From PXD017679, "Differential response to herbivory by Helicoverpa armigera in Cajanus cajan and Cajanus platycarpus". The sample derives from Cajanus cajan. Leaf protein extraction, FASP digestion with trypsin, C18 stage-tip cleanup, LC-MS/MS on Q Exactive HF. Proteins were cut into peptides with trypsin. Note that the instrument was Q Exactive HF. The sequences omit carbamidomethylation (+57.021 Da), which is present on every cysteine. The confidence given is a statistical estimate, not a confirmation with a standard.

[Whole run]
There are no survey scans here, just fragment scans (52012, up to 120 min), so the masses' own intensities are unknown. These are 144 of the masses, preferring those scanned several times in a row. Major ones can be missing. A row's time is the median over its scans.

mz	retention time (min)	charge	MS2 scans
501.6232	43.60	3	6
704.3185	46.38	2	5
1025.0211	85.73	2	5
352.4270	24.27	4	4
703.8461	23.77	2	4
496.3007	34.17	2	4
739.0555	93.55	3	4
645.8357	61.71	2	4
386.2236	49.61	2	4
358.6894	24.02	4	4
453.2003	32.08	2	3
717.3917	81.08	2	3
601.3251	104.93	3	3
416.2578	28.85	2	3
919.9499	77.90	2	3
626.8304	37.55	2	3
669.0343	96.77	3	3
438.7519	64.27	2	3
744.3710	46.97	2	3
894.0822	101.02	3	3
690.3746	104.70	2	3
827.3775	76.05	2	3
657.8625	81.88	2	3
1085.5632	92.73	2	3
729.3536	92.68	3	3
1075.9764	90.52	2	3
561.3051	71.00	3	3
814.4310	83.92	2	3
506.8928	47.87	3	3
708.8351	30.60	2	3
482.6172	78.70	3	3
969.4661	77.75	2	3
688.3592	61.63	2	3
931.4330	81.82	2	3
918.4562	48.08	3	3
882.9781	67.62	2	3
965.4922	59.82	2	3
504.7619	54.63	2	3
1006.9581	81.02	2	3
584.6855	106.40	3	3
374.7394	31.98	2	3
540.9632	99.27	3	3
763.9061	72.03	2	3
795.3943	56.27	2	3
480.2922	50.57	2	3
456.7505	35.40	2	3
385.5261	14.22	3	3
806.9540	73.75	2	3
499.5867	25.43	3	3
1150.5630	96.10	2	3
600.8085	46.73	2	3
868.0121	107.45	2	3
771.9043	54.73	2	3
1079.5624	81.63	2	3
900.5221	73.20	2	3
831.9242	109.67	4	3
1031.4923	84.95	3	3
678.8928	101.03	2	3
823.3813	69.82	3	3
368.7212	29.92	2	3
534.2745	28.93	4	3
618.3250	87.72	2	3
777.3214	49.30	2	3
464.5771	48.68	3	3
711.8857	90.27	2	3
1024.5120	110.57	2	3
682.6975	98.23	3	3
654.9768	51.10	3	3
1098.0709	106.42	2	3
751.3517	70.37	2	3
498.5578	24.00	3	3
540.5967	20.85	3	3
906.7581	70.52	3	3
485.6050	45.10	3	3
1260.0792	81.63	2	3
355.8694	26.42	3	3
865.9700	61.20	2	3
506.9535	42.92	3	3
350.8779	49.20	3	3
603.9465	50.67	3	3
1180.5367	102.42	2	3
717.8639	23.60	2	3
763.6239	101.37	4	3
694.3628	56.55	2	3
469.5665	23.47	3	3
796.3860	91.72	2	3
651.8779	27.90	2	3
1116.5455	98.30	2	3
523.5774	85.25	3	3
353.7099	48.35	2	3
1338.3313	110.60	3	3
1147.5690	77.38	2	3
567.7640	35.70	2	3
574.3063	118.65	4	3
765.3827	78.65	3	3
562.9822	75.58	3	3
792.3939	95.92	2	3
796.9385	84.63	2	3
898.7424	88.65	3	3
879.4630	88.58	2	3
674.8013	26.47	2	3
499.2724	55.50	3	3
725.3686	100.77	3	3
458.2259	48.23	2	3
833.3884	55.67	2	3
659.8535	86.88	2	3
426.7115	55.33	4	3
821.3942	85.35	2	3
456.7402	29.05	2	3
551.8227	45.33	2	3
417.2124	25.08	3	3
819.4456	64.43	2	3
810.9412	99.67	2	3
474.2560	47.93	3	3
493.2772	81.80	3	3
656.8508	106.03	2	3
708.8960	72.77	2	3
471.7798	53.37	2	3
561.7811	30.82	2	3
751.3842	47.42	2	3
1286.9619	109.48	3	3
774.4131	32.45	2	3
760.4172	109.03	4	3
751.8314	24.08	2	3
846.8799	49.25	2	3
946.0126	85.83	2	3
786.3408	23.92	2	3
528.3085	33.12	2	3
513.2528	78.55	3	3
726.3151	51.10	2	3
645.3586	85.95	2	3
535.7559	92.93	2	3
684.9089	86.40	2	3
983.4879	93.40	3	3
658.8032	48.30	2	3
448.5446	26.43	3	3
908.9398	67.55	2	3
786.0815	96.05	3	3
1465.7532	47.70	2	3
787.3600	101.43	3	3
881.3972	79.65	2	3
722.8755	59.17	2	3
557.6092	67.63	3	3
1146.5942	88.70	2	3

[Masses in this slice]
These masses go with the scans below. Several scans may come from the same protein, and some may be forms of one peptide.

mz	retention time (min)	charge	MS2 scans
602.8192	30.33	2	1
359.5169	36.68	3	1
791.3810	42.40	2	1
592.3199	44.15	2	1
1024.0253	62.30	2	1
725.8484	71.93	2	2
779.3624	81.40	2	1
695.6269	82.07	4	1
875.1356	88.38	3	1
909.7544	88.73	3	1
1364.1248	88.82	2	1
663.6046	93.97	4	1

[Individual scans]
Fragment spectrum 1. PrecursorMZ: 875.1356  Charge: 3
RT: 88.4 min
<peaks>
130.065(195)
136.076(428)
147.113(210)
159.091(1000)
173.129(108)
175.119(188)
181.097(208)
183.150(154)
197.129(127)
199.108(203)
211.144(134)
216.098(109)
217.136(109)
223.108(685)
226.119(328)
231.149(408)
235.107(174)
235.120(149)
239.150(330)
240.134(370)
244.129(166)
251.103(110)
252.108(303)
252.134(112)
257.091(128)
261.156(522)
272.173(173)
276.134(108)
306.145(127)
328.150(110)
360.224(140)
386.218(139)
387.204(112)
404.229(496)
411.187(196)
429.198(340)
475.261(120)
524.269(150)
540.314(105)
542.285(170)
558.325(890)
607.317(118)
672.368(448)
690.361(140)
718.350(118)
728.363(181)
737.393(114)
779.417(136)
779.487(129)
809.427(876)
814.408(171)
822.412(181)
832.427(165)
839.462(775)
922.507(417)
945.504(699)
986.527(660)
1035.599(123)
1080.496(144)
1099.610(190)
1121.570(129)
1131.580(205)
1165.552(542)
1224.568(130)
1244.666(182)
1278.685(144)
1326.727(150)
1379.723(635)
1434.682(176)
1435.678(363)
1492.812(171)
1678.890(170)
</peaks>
Peak annotations:
- 147.11: y1 +K
- 261.16: y2 +N
- 360.22: y3 +V
- 558.33: y5 +PT
- 672.37: y6 +N
- 809.43: y7 +H
- 922.51: y8 +I
- 1035.60: y9 +I
- 1278.69: y11 +NE
- 1379.72: y12 +T
- 690.36: y12++
- 1492.81: y13 +I
- 1678.89: y14 +W
- 404.23: b3 +KQF
- 832.43: b7
- 945.50: b8 +I
- 1131.58: b9 +W
- 1244.67: b10 +I
- 244.13: y2-NH3
- 540.31: y5-H2O
- 239.15: b2-H2O
- 240.13: b2-NH3
- 386.22: b3-H2O
- 387.20: b3-NH3
- 814.41: b7-H2O
- 181.10: internal PT-H2O
- 199.11: internal PT
- 216.10: internal TN
- 252.11: internal HN
- 276.13: internal QF
- 328.15: internal PSE(+14.02)
- 429.20: internal PSE(+14.02)T
- 542.29: internal PSE(+14.02)TI
- 728.36: internal PSE(+14.02)TIW
- 159.09: Imm-W
Shortlist:
- KQFPSE(+14.02)TIWITNEIIHNPTVNK - high, 85%
- something unlisted - very low, 15%
Source protein: 4-hydroxy-3-methylbut-2-enyl diphosphate reductase (KK1_012327, A0A151TG73)

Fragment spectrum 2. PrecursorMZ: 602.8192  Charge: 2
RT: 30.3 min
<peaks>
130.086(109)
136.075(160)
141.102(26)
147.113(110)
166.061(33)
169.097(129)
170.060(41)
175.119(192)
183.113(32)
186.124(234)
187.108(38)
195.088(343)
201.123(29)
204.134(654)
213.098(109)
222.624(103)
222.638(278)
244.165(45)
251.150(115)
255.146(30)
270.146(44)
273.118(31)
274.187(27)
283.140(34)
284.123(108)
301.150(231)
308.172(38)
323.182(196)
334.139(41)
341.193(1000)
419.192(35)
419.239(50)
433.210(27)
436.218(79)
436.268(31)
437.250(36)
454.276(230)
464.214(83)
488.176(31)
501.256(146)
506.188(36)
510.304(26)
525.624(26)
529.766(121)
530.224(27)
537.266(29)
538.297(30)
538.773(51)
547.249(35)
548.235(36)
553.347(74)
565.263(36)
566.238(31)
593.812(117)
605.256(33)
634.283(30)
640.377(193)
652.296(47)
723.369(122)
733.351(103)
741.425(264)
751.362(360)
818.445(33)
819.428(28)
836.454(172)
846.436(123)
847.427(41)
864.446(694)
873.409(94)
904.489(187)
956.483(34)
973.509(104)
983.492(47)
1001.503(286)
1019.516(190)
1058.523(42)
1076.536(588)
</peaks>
Peak annotations:
- 147.11: y1 +K
- 204.13: y2 +G
- 341.19: y3 +H
- 454.28: y4 +I
- 553.35: y5 +V
- 640.38: y6 +S
- 741.43: y7 +T
- 904.49: y8 +Y
- 1019.52: y9 +D
- 1076.54: y10 +G
- 538.77: y10++
- 186.12: b2 +KG
- 301.15: b3 +D
- 464.21: b4 +Y
- 565.26: b5 +T
- 652.30: b6 +S
- 751.36: b7 +V
- 864.45: b8 +I
- 1001.50: b9 +H
- 501.26: b9++
- 1058.52: b10 +G
- 529.77: b10++
- 130.09: y1-NH3
- 187.11: y2-NH3
- 323.18: y3-H2O
- 436.27: y4-H2O
- 437.25: y4-NH3
- 169.10: b2-NH3
- 284.12: b3-NH3
- 547.25: b5-H2O
- 548.24: b5-NH3
- 634.28: b6-H2O
- 733.35: b7-H2O
- 846.44: b8-H2O
- 847.43: b8-NH3
- 983.49: b9-H2O
- 436.22: a4
- 537.27: a5
- 723.37: a7
- 836.45: a8
- 973.51: a9
- 593.81: precursor-H2O++
- 195.09: internal HG
- 251.15: internal IH
- 308.17: internal IHG
- 136.08: Imm-Y
Shortlist:
- KGDYTSVIHGK - very high, 99%
Source protein: 4-hydroxy-3-methylbut-2-enyl diphosphate reductase (KK1_012327, A0A151TG73)

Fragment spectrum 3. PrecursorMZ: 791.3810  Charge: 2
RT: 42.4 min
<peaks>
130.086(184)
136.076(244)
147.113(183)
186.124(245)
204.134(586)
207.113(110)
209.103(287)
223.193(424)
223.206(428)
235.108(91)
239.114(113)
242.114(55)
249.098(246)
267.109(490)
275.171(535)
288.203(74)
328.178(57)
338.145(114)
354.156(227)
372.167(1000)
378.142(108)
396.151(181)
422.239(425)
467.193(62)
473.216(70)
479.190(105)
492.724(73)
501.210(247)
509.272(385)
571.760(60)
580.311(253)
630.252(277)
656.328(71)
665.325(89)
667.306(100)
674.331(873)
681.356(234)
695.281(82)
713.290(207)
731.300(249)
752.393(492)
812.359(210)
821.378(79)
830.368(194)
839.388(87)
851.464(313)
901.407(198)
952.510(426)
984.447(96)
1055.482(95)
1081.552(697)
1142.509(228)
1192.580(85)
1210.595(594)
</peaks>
Peak annotations:
- 147.11: y1 +K
- 204.13: y2 +G
- 275.17: y3 +A
- 422.24: y4 +F
- 509.27: y5 +S
- 580.31: y6 +A
- 681.36: y7 +T
- 752.39: y8 +A
- 851.46: y9 +V
- 952.51: y10 +T
- 1081.55: y11 +E
- 1210.60: y12 +E
- 674.33: y13++ +H
- 235.11: b2 +YA
- 372.17: b3 +H
- 501.21: b4 +E
- 630.25: b5 +E
- 731.30: b6 +T
- 830.37: b7 +V
- 901.41: b8 +A
- 130.09: y1-NH3
- 186.12: y2-H2O
- 1192.58: y12-H2O
- 665.33: y13-H2O++
- 354.16: b3-H2O
- 713.29: b6-H2O
- 812.36: b7-H2O
- 984.45: b9-H2O
- 492.72: b9-H2O++
- 1055.48: b10-H2O
- 1142.51: b11-H2O
- 571.76: b11-H2O++
- 207.11: a2
- 473.22: a4
- 209.10: internal AH
- 239.11: internal HE-CO
- 249.10: internal HE-H2O
- 267.11: internal HE
- 338.15: internal AHE
- 378.14: internal HEE-H2O
- 396.15: internal HEE
- 136.08: Imm-Y
Shortlist:
- YAHEETVATASFAGK - very high, 99%
Source protein: 4-hydroxy-3-methylbut-2-enyl diphosphate reductase (KK1_012327, A0A151TG73)

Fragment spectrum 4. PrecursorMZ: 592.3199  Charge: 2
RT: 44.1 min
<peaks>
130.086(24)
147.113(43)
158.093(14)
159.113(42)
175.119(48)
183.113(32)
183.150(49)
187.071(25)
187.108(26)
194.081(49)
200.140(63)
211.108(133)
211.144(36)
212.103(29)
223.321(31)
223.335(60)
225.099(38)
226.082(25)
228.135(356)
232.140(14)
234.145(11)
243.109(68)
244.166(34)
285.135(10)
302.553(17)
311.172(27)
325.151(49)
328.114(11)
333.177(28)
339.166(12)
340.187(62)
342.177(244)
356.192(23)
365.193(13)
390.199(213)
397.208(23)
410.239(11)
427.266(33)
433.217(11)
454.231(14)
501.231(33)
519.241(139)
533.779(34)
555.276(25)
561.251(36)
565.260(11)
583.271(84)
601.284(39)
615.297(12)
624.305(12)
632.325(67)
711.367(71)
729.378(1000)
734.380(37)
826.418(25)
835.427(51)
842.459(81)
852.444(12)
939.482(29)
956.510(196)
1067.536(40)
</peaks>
Peak annotations: none made
Shortlist: unknown

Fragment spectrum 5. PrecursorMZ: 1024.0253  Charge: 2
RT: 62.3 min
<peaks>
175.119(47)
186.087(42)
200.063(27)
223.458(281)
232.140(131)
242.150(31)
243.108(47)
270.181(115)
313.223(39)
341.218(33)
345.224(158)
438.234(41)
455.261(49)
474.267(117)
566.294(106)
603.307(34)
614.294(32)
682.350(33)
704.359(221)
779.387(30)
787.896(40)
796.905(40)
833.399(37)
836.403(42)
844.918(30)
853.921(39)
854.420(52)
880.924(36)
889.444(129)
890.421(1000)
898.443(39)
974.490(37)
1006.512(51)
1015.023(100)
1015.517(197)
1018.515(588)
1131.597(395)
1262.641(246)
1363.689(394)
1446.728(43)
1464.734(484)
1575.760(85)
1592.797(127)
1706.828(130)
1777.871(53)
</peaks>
Peak annotations:
- 175.12: y1 +R
- 232.14: y2 +G
- 345.22: y3 +I
- 474.27: y4 +E
- 603.31: y5 +E
- 704.36: y6 +T
- 833.40: y7 +E
- 890.42: y8 +G
- 1018.52: y9 +K
- 1131.60: y10 +L
- 1262.64: y11 +M
- 1363.69: y12 +T
- 682.35: y12++
- 1464.73: y13 +T
- 1592.80: y14 +Q
- 796.91: y14++
- 1706.83: y15 +N
- 853.92: y15++
- 1777.87: y16 +A
- 889.44: y16++
- 974.49: y18++ +GI
- 270.18: b3 +VGI
- 341.22: b4 +A
- 455.26: b5 +N
- 1446.73: y13-H2O
- 1575.76: y14-NH3
- 787.90: y14-H2O++
- 844.92: y15-H2O++
- 880.92: y16-NH3++
- 438.23: b5-NH3
- 898.44: b9-H2O
- 313.22: a4
- 1015.02: precursor-H2O++
- 1015.52: precursor-NH3++
- 186.09: internal AN
- 242.15: internal GIA
- 243.11: internal NQ
- 854.42: y15++ isotope
Shortlist:
- VGIANQTTMLKGETEEIGR - very high, 99%
Source protein: 4-hydroxy-3-methylbut-2-enyl diphosphate reductase (KK1_012327, A0A151TG73)

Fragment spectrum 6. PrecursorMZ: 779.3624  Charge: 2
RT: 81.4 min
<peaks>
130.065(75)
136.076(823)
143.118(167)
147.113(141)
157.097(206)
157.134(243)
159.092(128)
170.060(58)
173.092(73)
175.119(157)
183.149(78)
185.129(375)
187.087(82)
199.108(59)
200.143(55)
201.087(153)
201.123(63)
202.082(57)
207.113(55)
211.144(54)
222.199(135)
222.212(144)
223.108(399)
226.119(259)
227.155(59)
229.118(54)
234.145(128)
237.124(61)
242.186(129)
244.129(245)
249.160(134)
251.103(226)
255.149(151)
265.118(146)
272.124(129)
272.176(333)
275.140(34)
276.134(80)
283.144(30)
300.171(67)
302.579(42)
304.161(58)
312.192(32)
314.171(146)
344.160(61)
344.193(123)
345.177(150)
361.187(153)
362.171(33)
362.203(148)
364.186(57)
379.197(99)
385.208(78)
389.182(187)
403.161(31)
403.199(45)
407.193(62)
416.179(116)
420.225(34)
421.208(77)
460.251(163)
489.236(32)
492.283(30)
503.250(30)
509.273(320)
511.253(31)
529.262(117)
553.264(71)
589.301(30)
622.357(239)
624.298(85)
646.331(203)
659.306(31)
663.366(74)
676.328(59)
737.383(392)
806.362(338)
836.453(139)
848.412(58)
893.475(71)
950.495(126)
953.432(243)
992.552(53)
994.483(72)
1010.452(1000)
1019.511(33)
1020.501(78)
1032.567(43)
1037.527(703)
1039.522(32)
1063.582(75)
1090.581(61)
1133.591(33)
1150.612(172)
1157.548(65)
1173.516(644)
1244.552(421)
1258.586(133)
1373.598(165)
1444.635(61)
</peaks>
Peak annotations:
- 175.12: y1 +R
- 304.16: y2 +E
- 460.25: y4 +GV
- 646.33: y5 +W
- 806.36: y6 +C
- 953.43: y7 +F
- 1010.45: y8 +G
- 1173.52: y9 +Y
- 1244.55: y10 +A
- 1373.60: y11 +E
- 1444.64: y12 +A
- 185.13: b2 +LA
- 314.17: b3 +E
- 385.21: b4 +A
- 157.13: a2
- 272.12: internal AEA
- 136.08: Imm-Y
- 159.09: Imm-W
Shortlist:
- LAEAYGFCWGVER - very high, 99%
Source protein: 4-hydroxy-3-methylbut-2-enyl diphosphate reductase (KK1_012327, A0A151TG73)
Another precursor seems to contribute: GVSYISNVDLFQSK [z=2] - y1 147.11, b2 157.10, y2 234.15, b3 244.13, y3 362.20, b4 407.19, y4 509.27, y5 622.36, y6 737.38, y7 836.45, y8 950.50, y9 1037.53, y10 1150.61

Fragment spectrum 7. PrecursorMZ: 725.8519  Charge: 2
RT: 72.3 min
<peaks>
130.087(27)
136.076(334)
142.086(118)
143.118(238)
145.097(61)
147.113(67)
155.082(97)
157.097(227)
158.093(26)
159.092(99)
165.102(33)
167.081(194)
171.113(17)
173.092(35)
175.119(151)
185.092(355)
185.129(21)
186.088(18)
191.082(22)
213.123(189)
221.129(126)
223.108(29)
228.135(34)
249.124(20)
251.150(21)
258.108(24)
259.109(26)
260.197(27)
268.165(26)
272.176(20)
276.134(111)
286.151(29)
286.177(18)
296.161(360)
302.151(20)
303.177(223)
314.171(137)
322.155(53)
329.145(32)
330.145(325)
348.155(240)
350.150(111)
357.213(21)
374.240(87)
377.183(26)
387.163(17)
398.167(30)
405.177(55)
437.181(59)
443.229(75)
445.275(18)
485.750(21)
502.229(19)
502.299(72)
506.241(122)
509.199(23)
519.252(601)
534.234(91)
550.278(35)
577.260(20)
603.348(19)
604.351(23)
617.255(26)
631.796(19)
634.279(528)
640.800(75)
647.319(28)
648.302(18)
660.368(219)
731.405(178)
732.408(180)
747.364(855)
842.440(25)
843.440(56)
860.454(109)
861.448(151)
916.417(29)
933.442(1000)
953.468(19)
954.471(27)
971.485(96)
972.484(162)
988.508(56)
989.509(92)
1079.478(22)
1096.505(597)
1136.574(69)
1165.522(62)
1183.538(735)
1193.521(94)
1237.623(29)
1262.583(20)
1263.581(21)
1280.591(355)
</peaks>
Peak annotations:
- 175.12: y1 +R
- 303.18: y2 +Q
- 519.25: y4 +SE
- 634.28: y5 +D
- 747.36: y6 +I
- 933.44: y7 +W
- 1096.51: y8 +Y
- 1183.54: y9 +S
- 1280.59: y10 +P
- 640.80: y10++
- 171.11: b2 +GI
- 268.17: b3 +P
- 158.09: y1-NH3
- 286.15: y2-NH3
- 502.23: y4-NH3
- 617.26: y5-NH3
- 916.42: y7-NH3
- 1079.48: y8-NH3
- 1165.52: y9-H2O
- 1262.58: y10-H2O
- 631.80: y10-H2O++
- 143.12: a2
- 157.10: internal PS-CO
- 167.08: internal PS-H2O
- 185.09: internal PS
- 258.11: internal EQ
- 322.16: internal YW-CO
- 330.15: internal PSY-H2O
- 348.16: internal PSY
- 350.15: internal YW
- 437.18: internal SYW
- 534.23: internal PSYW
- 647.32: internal PSYWI
- 136.08: Imm-Y
- 159.09: Imm-W
- 1263.58: y10-H2O isotope
Shortlist:
- GIPSYWIDSEQR - very high, 99%
Source protein: 4-hydroxy-3-methylbut-2-enyl diphosphate reductase (KK1_012327, A0A151TG73)

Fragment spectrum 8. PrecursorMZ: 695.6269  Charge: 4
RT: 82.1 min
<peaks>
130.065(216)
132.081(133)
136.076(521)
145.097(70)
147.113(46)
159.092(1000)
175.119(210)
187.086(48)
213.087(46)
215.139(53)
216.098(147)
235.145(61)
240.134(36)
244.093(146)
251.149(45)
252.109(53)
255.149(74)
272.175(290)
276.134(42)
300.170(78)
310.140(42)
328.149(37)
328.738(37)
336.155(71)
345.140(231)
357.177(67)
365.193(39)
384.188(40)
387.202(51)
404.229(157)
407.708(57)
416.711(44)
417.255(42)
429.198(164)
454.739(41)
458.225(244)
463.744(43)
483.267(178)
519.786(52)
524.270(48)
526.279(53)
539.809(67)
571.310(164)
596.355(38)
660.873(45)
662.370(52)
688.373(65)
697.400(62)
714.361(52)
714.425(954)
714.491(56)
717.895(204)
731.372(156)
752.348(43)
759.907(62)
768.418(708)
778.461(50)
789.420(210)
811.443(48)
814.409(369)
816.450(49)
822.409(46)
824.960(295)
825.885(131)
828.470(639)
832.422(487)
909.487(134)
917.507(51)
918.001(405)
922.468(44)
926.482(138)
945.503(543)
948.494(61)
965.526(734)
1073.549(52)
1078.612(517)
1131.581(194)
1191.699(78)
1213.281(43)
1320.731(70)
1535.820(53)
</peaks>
Against scan 1, this peptide measures about 156.09 Da heavier. The peaks in common include that scan's b3, b7, b8 and b9. Moved by the same mass: scan 1's y2 to 417.26 (y3 here), y5 to 714.43 (y6 here), y6 to 828.47 (y7 here), y7 to 965.53 (y8 here), y8 to 1078.61 (y9 here).
Peak annotations:
- 175.12: y1 +R
- 417.26: y3 +NK
- 714.43: y6 +PTV
- 828.47: y7 +N
- 965.53: y8 +H
- 483.27: y8++
- 1078.61: y9 +I
- 539.81: y9++
- 1191.70: y10 +I
- 596.36: y10++
- 1320.73: y11 +E
- 660.87: y11++
- 717.90: y12++ +N
- 1535.82: y13 +T
- 768.42: y13++
- 824.96: y14++ +I
- 918.00: y15++ +W
- 404.23: b3 +KQF
- 731.37: b6 +PSE(+14.02)
- 832.42: b7 +T
- 416.71: b7++
- 945.50: b8 +I
- 1131.58: b9 +W
- 697.40: y6-NH3
- 811.44: y7-NH3
- 948.49: y8-NH3
- 759.91: y13-NH3++
- 816.45: y14-NH3++
- 909.49: y15-NH3++
- 240.13: b2-NH3
- 387.20: b3-NH3
- 814.41: b7-H2O
- 407.71: b7-H2O++
- 1073.55: b18-NH3++
- 917.51: a8
- 215.14: internal TI
- 216.10: internal TN
- 244.09: internal NE
- 251.15: internal IH
- 252.11: internal HN
- 272.18: internal IW-CO
- 276.13: internal QF
- 300.17: internal IW
- 310.14: internal PSE(+14.02)-H2O
- 328.15: internal PSE(+14.02)
- 345.14: internal TNE
- 357.18: internal NEI
- 365.19: internal IHN
- 429.20: internal PSE(+14.02)T
- 458.23: internal ITNE
- 159.09: Imm-W
Shortlist:
- KQFPSE(+14.02)TIWITNEIIHNPTVNKR - high, 85%
- something unlisted - very low, 15%
Source protein: 4-hydroxy-3-methylbut-2-enyl diphosphate reductase (KK1_012327, A0A151TG73)

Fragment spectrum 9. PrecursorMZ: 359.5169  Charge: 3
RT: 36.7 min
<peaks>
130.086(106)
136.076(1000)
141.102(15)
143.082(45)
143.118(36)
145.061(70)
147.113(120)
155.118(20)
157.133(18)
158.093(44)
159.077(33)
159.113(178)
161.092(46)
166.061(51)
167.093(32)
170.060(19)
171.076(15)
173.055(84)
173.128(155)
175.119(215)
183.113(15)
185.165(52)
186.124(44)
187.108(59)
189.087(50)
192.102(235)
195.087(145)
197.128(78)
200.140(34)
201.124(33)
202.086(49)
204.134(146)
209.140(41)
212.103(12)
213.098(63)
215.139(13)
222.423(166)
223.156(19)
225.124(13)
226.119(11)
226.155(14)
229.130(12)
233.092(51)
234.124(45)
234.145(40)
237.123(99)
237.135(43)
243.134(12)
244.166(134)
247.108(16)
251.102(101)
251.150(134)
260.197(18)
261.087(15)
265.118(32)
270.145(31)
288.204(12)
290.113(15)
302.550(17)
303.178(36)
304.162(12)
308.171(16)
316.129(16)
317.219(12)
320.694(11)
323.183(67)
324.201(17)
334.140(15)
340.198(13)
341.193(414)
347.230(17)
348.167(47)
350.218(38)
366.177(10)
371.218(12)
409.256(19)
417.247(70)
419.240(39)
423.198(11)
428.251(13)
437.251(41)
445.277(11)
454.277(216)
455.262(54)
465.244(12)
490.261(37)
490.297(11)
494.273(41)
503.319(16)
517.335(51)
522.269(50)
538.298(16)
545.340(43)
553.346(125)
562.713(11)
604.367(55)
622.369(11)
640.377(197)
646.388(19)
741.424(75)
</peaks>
Against scan 2, this peptide measures about 128.09 Da lighter. Recurring here: scan 2's y1, y2, y3, y4, y5, y6 and y7. Moved by the same mass: that scan's b3 to 173.06 (b2 here).
Peak annotations:
- 147.11: y1 +K
- 204.13: y2 +G
- 341.19: y3 +H
- 454.28: y4 +I
- 553.35: y5 +V
- 640.38: y6 +S
- 320.69: y6++
- 741.42: y7 +T
- 371.22: y7++
- 173.06: b2 +GD
- 130.09: y1-NH3
- 186.12: y2-H2O
- 187.11: y2-NH3
- 323.18: y3-H2O
- 437.25: y4-NH3
- 622.37: y6-H2O
- 145.06: a2
- 161.09: internal TS-CO
- 167.09: internal HG-CO
- 171.08: internal TS-H2O
- 189.09: internal TS
- 195.09: internal HG
- 223.16: internal IH-CO
- 237.12: internal YT-CO
- 247.11: internal YT-H2O
- 251.15: internal IH
- 265.12: internal YT
- 308.17: internal IHG
- 350.22: internal VIH
- 136.08: Imm-Y
Shortlist:
- GDYTSVIHGK - very high, 99%
Source protein: 4-hydroxy-3-methylbut-2-enyl diphosphate reductase (KK1_012327, A0A151TG73)

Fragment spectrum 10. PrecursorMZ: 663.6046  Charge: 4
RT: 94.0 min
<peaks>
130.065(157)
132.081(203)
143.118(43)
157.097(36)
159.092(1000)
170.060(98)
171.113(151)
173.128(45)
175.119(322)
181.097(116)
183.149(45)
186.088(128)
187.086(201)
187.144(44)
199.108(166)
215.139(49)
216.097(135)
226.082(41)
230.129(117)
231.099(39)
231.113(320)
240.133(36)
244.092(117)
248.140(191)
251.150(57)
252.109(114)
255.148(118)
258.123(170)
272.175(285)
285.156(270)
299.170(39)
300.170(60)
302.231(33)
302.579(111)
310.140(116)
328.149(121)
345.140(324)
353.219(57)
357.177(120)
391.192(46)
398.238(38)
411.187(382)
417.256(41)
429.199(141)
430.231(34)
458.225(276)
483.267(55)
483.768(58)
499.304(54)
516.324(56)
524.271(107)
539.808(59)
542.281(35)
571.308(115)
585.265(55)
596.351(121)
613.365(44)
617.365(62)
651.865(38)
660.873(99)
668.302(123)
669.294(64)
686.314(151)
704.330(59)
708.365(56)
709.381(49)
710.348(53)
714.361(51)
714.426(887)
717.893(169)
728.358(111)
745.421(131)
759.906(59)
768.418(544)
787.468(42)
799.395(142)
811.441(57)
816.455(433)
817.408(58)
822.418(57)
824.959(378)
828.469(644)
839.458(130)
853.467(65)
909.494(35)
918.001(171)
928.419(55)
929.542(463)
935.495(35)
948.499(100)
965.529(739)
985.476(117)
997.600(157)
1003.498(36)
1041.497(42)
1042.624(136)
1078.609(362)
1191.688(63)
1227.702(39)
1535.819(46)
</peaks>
Relative to scan 8, the neutral mass is about 128.09 Da lighter. Shared peaks include that scan's y10, y10++, y11++, y12++, y13, y13++, y14++ and y15++. Moved by the same mass: scan 8's b7 to 704.33 (b6 here), b8 to 817.41 (b7 here), b9 to 1003.50 (b8 here).
Peak annotations:
- 175.12: y1 +R
- 417.26: y3 +NK
- 516.32: y4 +V
- 714.43: y6 +PT
- 828.47: y7 +N
- 965.53: y8 +H
- 483.27: y8++
- 1078.61: y9 +I
- 539.81: y9++
- 1191.69: y10 +I
- 596.35: y10++
- 660.87: y11++ +E
- 717.89: y12++ +N
- 1535.82: y13 +T
- 768.42: y13++
- 824.96: y14++ +I
- 918.00: y15++ +W
- 704.33: b6
- 817.41: b7 +I
- 1003.50: b8 +W
- 499.30: y4-NH3
- 811.44: y7-NH3
- 948.50: y8-NH3
- 651.87: y11-H2O++
- 709.38: y12-NH3++
- 759.91: y13-NH3++
- 816.46: y14-NH3++
- 909.49: y15-NH3++
- 258.12: b2-H2O
- 585.27: b5-H2O
- 686.31: b6-H2O
- 799.40: b7-H2O
- 985.48: b8-H2O
- 248.14: a2
- 171.11: internal PT-CO
- 181.10: internal PT-H2O
- 187.14: internal TI-CO
- 199.11: internal PT
- 215.14: internal TI
- 216.10: internal TN
- 226.08: internal NE-H2O
- 231.10: internal SE(+14.02)
- 244.09: internal NE
- 251.15: internal IH
- 252.11: internal HN
- 272.18: internal IW-CO
- 300.17: internal IW
- 310.14: internal PSE(+14.02)-H2O
- 328.15: internal PSE(+14.02)
- 345.14: internal TNE
- 357.18: internal NEI
- 429.20: internal PSE(+14.02)T
- 458.23: internal ITNE
- 542.28: internal PSE(+14.02)TI
- 728.36: internal PSE(+14.02)TIW
- 159.09: Imm-W
- 483.77: y8++ isotope
Shortlist:
- QFPSE(+14.02)TIWITNEIIHNPTVNKR - high, 85%
- something unlisted - very low, 15%
Source protein: 4-hydroxy-3-methylbut-2-enyl diphosphate reductase (KK1_012327, A0A151TG73)

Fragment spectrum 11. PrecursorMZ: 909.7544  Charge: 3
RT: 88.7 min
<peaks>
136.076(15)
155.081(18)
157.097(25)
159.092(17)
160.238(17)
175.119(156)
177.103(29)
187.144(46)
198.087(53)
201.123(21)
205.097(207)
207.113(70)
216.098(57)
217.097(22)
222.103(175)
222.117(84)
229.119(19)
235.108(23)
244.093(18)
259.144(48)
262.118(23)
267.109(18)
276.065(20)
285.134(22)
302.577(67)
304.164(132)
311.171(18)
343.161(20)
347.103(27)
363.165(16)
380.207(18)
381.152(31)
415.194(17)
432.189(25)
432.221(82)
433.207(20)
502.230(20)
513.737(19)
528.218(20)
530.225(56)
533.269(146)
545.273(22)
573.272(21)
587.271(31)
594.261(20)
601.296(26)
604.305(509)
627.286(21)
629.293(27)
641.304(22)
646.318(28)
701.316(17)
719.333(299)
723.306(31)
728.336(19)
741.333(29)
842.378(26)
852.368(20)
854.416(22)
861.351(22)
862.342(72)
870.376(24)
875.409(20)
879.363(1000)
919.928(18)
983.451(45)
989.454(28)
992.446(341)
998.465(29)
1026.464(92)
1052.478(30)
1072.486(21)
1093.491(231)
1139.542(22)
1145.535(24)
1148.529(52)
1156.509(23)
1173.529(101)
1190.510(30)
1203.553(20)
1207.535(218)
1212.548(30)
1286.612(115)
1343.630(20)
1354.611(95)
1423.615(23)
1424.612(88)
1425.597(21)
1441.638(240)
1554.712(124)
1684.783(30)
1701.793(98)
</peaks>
Peak annotations:
- 175.12: y1 +R
- 432.22: y3 +QE
- 533.27: y4 +T
- 604.31: y5 +A
- 719.33: y6 +D
- 879.36: y7 +C
- 992.45: y8 +I
- 1093.49: y9 +T
- 1207.54: y10 +N
- 1354.61: y11 +F
- 1441.64: y12 +S
- 1554.71: y13 +I
- 1701.79: y14 +F
- 919.93: y15++ +H
- 205.10: b2 +FG
- 304.16: b3 +V
- 433.21: b4 +E
- 646.32: b6 +NV
- 1026.46: b9 +NEH
- 513.74: b9++
- 1173.53: b10 +F
- 587.27: b10++
- 1286.61: b11 +I
- 1148.53: b20++
- 1212.55: b21++ +Q
- 701.32: y6-H2O
- 861.35: y7-H2O
- 862.34: y7-NH3
- 1190.51: y10-NH3
- 1423.62: y12-H2O
- 1424.61: y12-NH3
- 415.19: b4-H2O
- 530.23: b5-NH3
- 629.29: b6-NH3
- 1156.51: b10-NH3
- 1203.55: b21-H2O++
- 177.10: a2
- 998.47: a9
- 1145.54: a10
- 157.10: internal GV
- 198.09: internal NT-H2O
- 201.12: internal IS
- 207.11: internal SF-CO
- 216.10: internal NT
- 217.10: internal SF-H2O
- 229.12: internal VE
- 235.11: internal SF
- 244.09: internal EN
- 262.12: internal FN
- 267.11: internal EH
- 276.07: internal CD
- 285.13: internal HF
- 343.16: internal VEN
- 347.10: internal CDA
- 363.17: internal FNT
- 381.15: internal NEH
- 528.22: internal NEHF
Shortlist:
- FGVENVNEHFISFNTICDATQER - very high, 99%
Source protein: 4-hydroxy-3-methylbut-2-enyl diphosphate reductase (KK1_012327, A0A151TG73)

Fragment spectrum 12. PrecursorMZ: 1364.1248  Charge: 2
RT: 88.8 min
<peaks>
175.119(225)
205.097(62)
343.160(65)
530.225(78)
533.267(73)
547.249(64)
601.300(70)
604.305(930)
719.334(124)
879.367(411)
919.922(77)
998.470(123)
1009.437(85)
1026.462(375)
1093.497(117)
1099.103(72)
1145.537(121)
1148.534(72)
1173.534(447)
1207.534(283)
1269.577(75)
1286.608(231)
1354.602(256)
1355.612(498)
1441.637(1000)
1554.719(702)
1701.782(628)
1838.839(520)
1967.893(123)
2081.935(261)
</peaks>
The same neutral mass as scan 11, at another charge and at about the same time. Shared peaks include scan 11's y7, y9, y10, y11, y12, y13, y14 and y15++.
Peak annotations:
- 175.12: y1 +R
- 533.27: y4 +TQE
- 604.31: y5 +A
- 719.33: y6 +D
- 879.37: y7 +C
- 1093.50: y9 +TI
- 1207.53: y10 +N
- 1354.60: y11 +F
- 1441.64: y12 +S
- 1554.72: y13 +I
- 1701.78: y14 +F
- 1838.84: y15 +H
- 919.92: y15++
- 1967.89: y16 +E
- 2081.94: y17 +N
- 205.10: b2 +FG
- 547.25: b5 +VEN
- 1026.46: b9
- 1173.53: b10 +F
- 1286.61: b11 +I
- 1148.53: b20++
- 530.23: b5-NH3
- 1009.44: b9-NH3
- 1269.58: b11-NH3
- 998.47: a9
- 1145.54: a10
- 1355.61: precursor-NH3++
- 343.16: internal VEN
Shortlist:
- FGVENVNEHFISFNTICDATQER - very high, 99%
Source protein: 4-hydroxy-3-methylbut-2-enyl diphosphate reductase (KK1_012327, A0A151TG73)

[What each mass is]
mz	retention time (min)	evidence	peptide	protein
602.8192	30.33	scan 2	KGDYTSVIHGK	4-hydroxy-3-methylbut-2-enyl diphosphate reductase (A0A151TG73)
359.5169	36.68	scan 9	GDYTSVIHGK	4-hydroxy-3-methylbut-2-enyl diphosphate reductase (A0A151TG73)
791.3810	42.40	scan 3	YAHEETVATASFAGK	4-hydroxy-3-methylbut-2-enyl diphosphate reductase (A0A151TG73)
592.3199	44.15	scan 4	unassigned	-
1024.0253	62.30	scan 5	VGIANQTTMLKGETEEIGR	4-hydroxy-3-methylbut-2-enyl diphosphate reductase (A0A151TG73)
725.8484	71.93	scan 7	GIPSYWIDSEQR	4-hydroxy-3-methylbut-2-enyl diphosphate reductase (A0A151TG73)
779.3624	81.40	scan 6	LAEAYGFCWGVER	4-hydroxy-3-methylbut-2-enyl diphosphate reductase (A0A151TG73)
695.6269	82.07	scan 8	KQFPSE(+14.02)TIWITNEIIHNPTVNKR	4-hydroxy-3-methylbut-2-enyl diphosphate reductase (A0A151TG73)
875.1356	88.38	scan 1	KQFPSE(+14.02)TIWITNEIIHNPTVNK	4-hydroxy-3-methylbut-2-enyl diphosphate reductase (A0A151TG73)
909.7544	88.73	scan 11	FGVENVNEHFISFNTICDATQER	4-hydroxy-3-methylbut-2-enyl diphosphate reductase (A0A151TG73)
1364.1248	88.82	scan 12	FGVENVNEHFISFNTICDATQER	4-hydroxy-3-methylbut-2-enyl diphosphate reductase (A0A151TG73)
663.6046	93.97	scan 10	QFPSE(+14.02)TIWITNEIIHNPTVNKR	4-hydroxy-3-methylbut-2-enyl diphosphate reductase (A0A151TG73)

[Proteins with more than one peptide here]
- Scans 1, 2, 3, 5, 6, 7, 8, 9, 10, 11 and 12: 10 peptides of 4-hydroxy-3-methylbut-2-enyl diphosphate reductase (KK1_012327, A0A151TG73). These scans cover residues 105-117, 127-149, 218-243, 296-314, 324-346 and 383-394 of its 456 residues.